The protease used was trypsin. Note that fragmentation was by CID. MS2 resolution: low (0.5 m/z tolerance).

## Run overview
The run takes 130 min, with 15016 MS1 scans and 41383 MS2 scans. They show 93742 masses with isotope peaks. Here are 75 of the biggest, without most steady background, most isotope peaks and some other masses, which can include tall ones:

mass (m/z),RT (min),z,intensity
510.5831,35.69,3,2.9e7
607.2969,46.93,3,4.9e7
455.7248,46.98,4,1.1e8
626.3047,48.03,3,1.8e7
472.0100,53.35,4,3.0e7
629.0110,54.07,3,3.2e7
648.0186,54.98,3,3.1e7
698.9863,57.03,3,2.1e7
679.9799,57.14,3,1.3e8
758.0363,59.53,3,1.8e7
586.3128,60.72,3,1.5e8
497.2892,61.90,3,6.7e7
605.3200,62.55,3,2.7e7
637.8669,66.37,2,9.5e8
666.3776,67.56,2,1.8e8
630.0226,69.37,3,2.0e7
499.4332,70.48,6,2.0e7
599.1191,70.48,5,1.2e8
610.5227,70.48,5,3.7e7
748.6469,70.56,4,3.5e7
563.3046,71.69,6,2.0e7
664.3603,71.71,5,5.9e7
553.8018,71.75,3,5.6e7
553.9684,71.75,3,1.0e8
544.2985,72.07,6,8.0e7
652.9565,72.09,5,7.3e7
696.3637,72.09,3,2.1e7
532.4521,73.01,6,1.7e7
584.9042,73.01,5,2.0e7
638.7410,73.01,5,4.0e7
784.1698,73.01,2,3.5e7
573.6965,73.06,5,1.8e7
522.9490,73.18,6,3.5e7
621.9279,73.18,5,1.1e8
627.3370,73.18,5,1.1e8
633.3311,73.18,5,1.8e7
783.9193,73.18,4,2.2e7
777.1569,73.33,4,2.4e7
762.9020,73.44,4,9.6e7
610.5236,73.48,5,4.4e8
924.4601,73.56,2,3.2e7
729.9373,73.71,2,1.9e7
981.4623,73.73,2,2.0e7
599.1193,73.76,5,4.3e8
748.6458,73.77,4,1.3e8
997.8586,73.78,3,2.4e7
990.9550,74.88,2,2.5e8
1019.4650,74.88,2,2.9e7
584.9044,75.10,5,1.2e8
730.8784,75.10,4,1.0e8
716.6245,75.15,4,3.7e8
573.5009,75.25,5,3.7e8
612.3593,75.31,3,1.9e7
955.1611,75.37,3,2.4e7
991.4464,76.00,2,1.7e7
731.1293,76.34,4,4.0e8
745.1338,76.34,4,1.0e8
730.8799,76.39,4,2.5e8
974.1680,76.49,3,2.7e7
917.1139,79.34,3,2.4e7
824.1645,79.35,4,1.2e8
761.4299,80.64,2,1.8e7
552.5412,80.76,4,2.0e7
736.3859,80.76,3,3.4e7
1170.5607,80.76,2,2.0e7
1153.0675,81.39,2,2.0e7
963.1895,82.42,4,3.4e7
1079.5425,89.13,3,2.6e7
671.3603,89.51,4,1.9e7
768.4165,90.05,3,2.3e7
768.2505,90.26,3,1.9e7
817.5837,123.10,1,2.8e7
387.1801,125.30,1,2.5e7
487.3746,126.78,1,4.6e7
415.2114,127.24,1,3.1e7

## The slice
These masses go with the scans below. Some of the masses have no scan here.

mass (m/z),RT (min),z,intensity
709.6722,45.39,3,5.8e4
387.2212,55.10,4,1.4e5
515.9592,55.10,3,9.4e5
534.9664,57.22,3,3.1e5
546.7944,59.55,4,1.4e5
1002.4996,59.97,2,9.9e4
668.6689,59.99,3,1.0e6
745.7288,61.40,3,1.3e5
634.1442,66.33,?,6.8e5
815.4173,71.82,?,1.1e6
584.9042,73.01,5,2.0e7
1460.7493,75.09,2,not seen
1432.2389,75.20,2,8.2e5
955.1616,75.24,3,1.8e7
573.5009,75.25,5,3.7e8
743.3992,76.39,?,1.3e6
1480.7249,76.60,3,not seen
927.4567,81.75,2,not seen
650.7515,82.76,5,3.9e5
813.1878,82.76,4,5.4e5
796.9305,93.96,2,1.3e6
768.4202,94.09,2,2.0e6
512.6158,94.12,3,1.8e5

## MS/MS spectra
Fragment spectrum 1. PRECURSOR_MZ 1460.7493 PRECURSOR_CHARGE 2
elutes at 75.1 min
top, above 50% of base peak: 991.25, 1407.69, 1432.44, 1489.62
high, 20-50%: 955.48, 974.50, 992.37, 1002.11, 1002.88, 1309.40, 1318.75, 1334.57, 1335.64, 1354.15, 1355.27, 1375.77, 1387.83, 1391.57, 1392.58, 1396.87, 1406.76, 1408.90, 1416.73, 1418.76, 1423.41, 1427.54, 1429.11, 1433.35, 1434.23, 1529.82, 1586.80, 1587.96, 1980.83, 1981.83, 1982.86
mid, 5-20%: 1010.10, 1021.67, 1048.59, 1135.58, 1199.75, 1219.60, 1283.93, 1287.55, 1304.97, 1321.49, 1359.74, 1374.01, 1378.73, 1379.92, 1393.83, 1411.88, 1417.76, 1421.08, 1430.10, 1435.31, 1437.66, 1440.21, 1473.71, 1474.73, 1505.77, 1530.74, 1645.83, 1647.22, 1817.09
Best match: VADALANAAGHLDDLPGALSALSDLH(+57.02)AHK (15%) or VADALANAAGHLDDLPGALSALSDLHAH(+57.02)K (15%) or VADALANAAGHLDDLPGALSALSD(+57.02)LHAHK (5%)
Positional isomers that this scan does not fully resolve.
Assignments (first sequence):
1048.59	y9
1135.58	y10
1473.71	y14
1586.80	y15
1817.09	y17
1375.77	y27 2+
991.25	b11
1219.60	b13
1334.57	b14
1387.83	b28 2+
1359.74	y13-NH3
974.50	b11-NH3
992.37	b11 M+1
1335.64	b14 M+1
1474.73	y14 M+1
1587.96	y15 M+1

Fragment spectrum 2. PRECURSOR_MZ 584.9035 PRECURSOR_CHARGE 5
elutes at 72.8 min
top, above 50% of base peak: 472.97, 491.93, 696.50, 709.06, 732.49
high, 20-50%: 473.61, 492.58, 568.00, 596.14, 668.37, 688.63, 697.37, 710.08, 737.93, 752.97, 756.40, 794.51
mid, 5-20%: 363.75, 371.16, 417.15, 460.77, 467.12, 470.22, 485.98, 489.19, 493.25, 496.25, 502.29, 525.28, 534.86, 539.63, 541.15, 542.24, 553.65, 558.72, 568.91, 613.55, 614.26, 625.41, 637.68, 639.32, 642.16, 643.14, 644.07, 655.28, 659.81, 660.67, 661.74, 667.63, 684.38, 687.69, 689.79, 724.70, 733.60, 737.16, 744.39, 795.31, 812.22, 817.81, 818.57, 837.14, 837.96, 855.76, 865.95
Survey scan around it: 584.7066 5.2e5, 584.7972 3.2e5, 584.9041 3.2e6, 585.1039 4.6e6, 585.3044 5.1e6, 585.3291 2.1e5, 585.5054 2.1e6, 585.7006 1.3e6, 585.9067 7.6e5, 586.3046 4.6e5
Best match: VADALANAAGH(+57.02)LDDLPGALSALSDLHAHK (40%) or VADALANAAGHLD(+57.02)DLPGALSALSDLHAHK (15%) or VADALANAAGHLDD(+57.02)LPGALSALSDLHAHK (15%)
Positional isomers that this scan does not fully resolve.
Assignments (first sequence):
709.06	y14 2+
472.97	y14 3+
732.49	y21 3+
794.51	y23 3+
470.22	b5
541.15	b6
655.28	b7
696.50	b14 2+
752.97	b15 2+

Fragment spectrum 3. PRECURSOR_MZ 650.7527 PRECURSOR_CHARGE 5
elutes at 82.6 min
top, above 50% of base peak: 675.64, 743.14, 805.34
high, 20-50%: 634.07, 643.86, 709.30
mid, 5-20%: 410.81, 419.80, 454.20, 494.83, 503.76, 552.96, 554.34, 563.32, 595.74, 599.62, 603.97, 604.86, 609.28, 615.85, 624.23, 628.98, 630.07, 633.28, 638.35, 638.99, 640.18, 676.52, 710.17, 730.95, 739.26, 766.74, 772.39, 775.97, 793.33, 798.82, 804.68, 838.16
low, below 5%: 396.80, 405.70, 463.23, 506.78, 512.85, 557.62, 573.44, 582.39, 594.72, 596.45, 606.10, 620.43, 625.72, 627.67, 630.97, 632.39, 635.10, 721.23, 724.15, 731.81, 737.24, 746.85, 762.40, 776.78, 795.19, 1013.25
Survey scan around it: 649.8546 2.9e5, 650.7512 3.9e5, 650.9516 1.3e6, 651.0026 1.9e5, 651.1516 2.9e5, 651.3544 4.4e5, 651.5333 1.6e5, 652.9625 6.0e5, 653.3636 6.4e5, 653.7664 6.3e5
Best match: DAQHWTVSVTTPVDAVIGHYSLLLQVSGKK (90%)
Assignments:
675.64	y19 3+
709.30	y20 3+
743.14	y21 3+
775.97	y22 3+
638.35	b5
739.26	b6
805.34	b15 2+
838.16	y24 3+ or b7

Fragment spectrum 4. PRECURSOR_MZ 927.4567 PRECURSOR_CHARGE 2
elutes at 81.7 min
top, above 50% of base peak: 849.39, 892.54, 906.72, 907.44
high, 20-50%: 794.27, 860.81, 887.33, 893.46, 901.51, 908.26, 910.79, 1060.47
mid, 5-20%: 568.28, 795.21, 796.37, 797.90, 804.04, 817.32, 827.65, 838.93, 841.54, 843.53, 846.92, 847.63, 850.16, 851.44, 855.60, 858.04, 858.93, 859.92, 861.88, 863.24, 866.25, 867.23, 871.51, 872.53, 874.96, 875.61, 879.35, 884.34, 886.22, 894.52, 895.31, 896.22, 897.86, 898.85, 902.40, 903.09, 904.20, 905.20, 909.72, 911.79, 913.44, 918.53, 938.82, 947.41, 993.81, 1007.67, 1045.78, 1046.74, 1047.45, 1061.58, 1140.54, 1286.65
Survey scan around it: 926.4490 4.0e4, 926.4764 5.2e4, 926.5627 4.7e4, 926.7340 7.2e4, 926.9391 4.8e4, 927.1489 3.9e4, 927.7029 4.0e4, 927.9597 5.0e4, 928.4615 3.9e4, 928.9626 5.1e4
Best match: none found

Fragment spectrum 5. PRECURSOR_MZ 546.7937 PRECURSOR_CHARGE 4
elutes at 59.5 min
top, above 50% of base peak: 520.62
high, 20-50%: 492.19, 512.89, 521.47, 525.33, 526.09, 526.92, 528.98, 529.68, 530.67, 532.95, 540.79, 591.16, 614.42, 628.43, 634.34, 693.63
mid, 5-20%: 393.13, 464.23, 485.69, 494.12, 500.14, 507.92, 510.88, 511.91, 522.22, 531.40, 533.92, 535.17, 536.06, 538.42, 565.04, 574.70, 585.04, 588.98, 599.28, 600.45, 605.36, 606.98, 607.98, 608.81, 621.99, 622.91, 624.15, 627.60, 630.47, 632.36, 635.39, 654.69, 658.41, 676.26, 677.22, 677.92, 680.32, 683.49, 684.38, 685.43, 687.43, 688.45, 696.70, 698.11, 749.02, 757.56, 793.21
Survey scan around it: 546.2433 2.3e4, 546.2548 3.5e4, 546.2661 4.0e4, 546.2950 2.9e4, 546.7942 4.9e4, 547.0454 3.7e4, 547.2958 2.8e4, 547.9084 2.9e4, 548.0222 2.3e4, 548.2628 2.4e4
Best match: no peptide assigned

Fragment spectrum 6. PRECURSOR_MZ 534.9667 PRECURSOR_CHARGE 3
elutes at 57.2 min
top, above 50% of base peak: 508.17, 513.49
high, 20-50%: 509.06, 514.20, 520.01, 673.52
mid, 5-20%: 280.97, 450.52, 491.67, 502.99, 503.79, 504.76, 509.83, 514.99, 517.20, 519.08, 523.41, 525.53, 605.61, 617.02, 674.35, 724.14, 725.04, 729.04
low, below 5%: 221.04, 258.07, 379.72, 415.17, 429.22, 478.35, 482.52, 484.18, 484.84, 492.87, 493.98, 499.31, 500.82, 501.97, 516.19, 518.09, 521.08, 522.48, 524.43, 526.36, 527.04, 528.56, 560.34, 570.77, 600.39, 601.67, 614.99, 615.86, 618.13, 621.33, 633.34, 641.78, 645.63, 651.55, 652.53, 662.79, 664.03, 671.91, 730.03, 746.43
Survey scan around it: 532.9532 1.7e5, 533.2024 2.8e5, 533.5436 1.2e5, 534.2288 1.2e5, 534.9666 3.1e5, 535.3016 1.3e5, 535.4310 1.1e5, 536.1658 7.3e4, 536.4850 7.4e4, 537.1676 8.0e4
Best match: (+57.02)-VTLLHHVLEEVEK (85%)
Assignments:
633.34	y5
746.43	y6
617.02	y10 2+
673.52	y11 2+
724.14	y12 2+
621.33	b5

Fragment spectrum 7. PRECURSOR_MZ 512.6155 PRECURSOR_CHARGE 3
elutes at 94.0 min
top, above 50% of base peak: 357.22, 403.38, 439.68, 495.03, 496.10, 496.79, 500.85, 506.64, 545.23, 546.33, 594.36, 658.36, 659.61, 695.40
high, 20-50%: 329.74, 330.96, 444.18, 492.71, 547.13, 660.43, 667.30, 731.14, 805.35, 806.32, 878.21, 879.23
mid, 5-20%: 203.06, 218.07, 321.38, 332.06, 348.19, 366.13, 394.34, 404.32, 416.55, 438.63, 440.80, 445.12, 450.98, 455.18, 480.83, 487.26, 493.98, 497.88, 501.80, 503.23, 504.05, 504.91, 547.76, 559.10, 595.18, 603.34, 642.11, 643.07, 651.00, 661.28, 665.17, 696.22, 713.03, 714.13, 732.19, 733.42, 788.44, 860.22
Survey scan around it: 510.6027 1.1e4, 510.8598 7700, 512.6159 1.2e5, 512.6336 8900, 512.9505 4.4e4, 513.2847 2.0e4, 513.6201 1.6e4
Best match: WKETLFSVMPGLK (95%)
Assignments:
366.13	y7 2+
439.68	y8 2+
444.18	b3
658.36	b5
329.74	b5 2+
805.35	b6
403.38	b6 2+
695.40	b12 2+
394.34	b6-H2O 2+
487.26	b8-H2O 2+ or y9-H2O 2+
496.10	b8 2+ or y9 2+
545.23	y5 or b4
506.64	parent-H2O 3+
445.12	b3 M+1

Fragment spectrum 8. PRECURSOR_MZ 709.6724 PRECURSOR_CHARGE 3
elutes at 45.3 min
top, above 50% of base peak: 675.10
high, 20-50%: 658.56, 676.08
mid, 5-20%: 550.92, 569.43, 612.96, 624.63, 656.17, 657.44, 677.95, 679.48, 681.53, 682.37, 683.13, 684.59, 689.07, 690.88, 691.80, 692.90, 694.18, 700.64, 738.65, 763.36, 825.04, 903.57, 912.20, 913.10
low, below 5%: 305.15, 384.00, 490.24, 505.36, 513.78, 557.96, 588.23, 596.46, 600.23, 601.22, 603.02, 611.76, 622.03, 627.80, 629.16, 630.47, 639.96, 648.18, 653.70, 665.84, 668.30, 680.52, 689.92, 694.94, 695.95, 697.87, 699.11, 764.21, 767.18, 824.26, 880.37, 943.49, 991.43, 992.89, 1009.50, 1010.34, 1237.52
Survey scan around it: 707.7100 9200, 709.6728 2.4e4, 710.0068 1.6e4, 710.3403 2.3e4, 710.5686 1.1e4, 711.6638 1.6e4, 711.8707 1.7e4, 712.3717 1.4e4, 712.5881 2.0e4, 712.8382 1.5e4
Best match: (+57.02)-YC(+57.02)RDDIEQVKELTDTGK (25%) or YC(+57.02)RD(+57.02)DIEQVKELTDTGK (10%)
Positional isomers that this scan does not fully resolve.
Assignments (first sequence):
305.15	y3
763.36	y7
767.18	b5
880.37	b6
1009.50	b7
569.43	b8 2+
912.20	b14 2+

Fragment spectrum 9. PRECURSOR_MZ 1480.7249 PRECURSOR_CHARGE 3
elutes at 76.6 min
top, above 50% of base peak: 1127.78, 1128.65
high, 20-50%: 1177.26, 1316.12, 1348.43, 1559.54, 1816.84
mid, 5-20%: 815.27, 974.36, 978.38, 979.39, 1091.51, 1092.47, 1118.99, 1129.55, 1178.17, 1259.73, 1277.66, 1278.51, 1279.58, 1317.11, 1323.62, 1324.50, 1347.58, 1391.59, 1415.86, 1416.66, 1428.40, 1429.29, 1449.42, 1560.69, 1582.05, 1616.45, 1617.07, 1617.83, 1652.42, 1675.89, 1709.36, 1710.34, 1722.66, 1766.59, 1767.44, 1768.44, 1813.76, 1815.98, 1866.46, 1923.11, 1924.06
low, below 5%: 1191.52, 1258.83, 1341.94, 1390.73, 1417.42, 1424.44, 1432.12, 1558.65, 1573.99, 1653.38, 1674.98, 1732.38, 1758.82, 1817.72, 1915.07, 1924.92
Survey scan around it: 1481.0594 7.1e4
Best match: GLVEPVDVVDNADGTQTVNYVPSREGSYSISVLYGEEEVPR as its M+1 isotope (90%)
Assignments:
815.27	y7
978.38	y8
1091.51	y9
1277.66	y11
1390.73	y12
1127.78	y20 2+
1177.26	y21 2+
1258.83	y22 2+
1316.12	y23 2+
1415.86	y25 2+
1558.65	y28 2+
1766.59	y32 2+
1815.98	y33 2+
1923.11	y35 2+
1323.62	b13
1924.06	b19
1674.98	b32 2+
1259.73	y11-H2O
1191.52	b12-NH3
1347.58	b26-H2O 2+ or y37 3+
1391.59	b27-H2O 2+ or b27-NH3 2+
979.39	y8 M+1
1092.47	y9 M+1
1278.51	y11 M+1
1324.50	b13 M+1
1924.92	b19 M+1

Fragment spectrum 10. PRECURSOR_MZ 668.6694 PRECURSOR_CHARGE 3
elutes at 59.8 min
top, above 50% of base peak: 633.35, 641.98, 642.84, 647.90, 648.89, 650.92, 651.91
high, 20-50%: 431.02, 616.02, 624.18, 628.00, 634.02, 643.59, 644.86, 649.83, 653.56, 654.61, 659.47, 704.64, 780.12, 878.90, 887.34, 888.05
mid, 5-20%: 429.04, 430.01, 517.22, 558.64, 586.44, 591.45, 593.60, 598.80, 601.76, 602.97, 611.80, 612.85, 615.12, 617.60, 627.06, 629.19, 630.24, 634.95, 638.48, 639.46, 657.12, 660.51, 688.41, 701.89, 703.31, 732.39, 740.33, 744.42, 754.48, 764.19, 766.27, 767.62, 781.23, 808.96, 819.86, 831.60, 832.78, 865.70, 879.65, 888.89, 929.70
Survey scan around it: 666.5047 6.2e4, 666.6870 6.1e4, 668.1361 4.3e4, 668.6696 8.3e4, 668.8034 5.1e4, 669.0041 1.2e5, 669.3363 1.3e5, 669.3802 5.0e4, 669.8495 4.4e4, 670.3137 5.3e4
Best match: KTENTGVELDDVWELQK (95%)
Assignments:
517.22	y4
703.31	y5
888.05	y15 2+
601.76	b11 2+
744.42	b13 2+
808.96	b14 2+
865.70	b15 2+
929.70	b16 2+ or y16-H2O 2+

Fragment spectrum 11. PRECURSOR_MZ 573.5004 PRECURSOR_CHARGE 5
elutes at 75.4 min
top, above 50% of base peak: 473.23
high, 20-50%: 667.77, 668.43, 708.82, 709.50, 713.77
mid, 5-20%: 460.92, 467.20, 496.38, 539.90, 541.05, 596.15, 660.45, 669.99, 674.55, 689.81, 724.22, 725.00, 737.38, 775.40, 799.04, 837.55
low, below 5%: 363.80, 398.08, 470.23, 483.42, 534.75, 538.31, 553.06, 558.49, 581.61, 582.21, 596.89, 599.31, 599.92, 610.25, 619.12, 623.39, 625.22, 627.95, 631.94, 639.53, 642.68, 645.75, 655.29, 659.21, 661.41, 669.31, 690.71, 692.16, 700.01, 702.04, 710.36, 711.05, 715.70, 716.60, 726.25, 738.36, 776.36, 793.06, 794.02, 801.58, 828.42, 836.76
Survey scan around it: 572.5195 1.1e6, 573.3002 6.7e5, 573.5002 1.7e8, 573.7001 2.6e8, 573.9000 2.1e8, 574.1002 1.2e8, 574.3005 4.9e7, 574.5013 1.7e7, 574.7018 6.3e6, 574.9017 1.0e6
Best match: VADALANAAGHLDDLPGALSALSDLHAHK (99%)
Assignments:
539.90	y10 2+
660.45	y13 2+
708.82	y14 2+
473.23	y14 3+
713.77	y21 3+
737.38	y22 3+
775.40	y23 3+
799.04	y24 3+
470.23	b5
667.77	b14 2+

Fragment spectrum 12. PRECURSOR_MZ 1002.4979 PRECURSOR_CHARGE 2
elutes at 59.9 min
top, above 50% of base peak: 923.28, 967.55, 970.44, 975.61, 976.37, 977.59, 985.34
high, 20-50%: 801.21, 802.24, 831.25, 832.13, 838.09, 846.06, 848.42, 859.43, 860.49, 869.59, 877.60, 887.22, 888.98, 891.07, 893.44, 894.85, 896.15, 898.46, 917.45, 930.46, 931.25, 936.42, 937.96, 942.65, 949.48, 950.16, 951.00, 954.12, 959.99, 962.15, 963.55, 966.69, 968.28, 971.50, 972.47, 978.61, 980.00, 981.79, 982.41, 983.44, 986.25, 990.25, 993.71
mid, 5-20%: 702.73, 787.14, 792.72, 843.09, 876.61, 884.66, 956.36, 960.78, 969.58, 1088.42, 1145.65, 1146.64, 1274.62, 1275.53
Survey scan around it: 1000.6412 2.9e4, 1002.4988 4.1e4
Best match: KTENTGVELDDVWELQK (90%)
Assignments:
917.45	y7
1145.65	y9
1274.62	y10
859.43	b8
993.71	parent-H2O 2+
1275.53	y10 M+1

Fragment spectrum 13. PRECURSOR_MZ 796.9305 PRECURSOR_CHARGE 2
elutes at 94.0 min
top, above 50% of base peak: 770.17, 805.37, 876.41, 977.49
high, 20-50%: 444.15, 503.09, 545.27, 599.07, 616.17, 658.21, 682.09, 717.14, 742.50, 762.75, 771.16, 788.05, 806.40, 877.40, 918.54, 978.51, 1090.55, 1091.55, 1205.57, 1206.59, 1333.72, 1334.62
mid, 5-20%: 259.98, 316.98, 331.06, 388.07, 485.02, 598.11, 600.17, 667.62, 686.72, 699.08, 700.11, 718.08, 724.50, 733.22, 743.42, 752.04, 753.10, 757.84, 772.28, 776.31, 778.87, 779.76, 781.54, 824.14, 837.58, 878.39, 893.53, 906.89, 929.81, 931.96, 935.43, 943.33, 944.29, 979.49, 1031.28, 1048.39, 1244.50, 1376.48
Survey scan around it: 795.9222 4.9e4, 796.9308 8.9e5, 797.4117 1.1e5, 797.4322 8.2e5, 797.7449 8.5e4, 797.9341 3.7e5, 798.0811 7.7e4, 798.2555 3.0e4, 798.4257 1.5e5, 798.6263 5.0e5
Best match: WKETLFSVM(+57.02)PGLK (25%)
Assignments:
259.98	y2
316.98	y3
935.43	y8
1048.39	y9
444.15	b3
545.27	b4
658.21	b5
805.37	b6
1333.72	b11
788.05	parent-H2O 2+
806.40	b6 M+1

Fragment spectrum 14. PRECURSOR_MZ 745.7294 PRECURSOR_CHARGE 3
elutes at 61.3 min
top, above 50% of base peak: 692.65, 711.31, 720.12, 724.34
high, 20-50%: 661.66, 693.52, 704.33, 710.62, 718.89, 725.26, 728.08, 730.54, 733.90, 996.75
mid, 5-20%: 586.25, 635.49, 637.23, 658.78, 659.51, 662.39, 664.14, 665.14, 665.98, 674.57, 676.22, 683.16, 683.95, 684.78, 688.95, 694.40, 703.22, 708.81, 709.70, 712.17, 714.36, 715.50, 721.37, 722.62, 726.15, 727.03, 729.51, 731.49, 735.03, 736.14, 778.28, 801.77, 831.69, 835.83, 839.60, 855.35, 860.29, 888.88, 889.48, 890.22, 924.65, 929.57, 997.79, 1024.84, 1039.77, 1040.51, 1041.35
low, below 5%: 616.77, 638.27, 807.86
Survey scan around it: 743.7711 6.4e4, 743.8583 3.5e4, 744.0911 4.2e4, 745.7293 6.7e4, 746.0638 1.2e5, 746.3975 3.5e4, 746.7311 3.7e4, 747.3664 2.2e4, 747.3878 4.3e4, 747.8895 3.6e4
Best match: (+57.02)-VSSQDYGRDLQSVQNLLKK (30%)
Assignments:
929.57	y8
831.69	y14 2+
996.75	y17 2+
1040.51	y18 2+ or y9-NH3

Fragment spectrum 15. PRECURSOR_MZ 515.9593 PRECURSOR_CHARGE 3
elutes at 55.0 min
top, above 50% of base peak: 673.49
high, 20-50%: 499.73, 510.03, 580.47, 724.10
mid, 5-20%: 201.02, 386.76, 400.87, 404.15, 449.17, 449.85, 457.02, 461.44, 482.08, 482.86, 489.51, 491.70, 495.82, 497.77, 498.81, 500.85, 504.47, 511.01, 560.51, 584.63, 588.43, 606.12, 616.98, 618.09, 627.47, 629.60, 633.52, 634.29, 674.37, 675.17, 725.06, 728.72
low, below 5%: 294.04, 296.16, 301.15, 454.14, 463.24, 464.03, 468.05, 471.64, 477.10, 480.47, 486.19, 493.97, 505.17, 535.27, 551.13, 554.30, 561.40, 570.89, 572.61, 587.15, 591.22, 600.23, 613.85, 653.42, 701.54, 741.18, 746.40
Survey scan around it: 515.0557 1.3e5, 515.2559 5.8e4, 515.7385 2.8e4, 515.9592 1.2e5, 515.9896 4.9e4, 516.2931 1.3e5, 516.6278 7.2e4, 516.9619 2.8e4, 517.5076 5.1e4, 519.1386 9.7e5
Relative to scan 6, the neutral mass is about 57.02 Da lighter. Recurring here: that scan's y6, y10 2+, y11 2+ and y12 2+.
Best match: VTLLHHVLEEVEK (99%)
Assignments:
504.47	y4
746.40	y6
491.70	y8 2+
560.51	y9 2+
616.98	y10 2+
673.49	y11 2+
724.10	y12 2+
201.02	b2
701.54	b6
510.03	parent-H2O 3+

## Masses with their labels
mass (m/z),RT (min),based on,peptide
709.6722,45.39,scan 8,(+57.02)-YC(+57.02)RDDIEQVKELTDTGK (only a guess)
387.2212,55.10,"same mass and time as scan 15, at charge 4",VTLLHHVLEEVEK
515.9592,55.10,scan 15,VTLLHHVLEEVEK
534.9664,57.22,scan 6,(+57.02)-VTLLHHVLEEVEK
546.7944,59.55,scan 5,unlabelled
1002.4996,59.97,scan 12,KTENTGVELDDVWELQK
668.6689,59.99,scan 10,KTENTGVELDDVWELQK
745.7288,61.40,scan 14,(+57.02)-VSSQDYGRDLQSVQNLLKK (only a guess)
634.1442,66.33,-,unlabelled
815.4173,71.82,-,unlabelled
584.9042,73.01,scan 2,VADALANAAGH(+57.02)LDDLPGALSALSDLHAHK (only a guess)
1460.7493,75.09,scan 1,VADALANAAGHLDDLPGALSALSDLH(+57.02)AHK (only a guess)
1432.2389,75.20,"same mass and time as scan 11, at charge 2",VADALANAAGHLDDLPGALSALSDLHAHK
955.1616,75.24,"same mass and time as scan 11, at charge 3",VADALANAAGHLDDLPGALSALSDLHAHK
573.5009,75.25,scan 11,VADALANAAGHLDDLPGALSALSDLHAHK
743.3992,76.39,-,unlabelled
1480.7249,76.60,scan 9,GLVEPVDVVDNADGTQTVNYVPSREGSYSISVLYGEEEVPR as its M+1 isotope
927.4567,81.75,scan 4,unlabelled
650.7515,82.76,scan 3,DAQHWTVSVTTPVDAVIGHYSLLLQVSGKK
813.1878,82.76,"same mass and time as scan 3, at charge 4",DAQHWTVSVTTPVDAVIGHYSLLLQVSGKK
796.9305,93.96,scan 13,WKETLFSVM(+57.02)PGLK (only a guess)
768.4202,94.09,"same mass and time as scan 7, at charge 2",WKETLFSVMPGLK
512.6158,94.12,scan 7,WKETLFSVMPGLK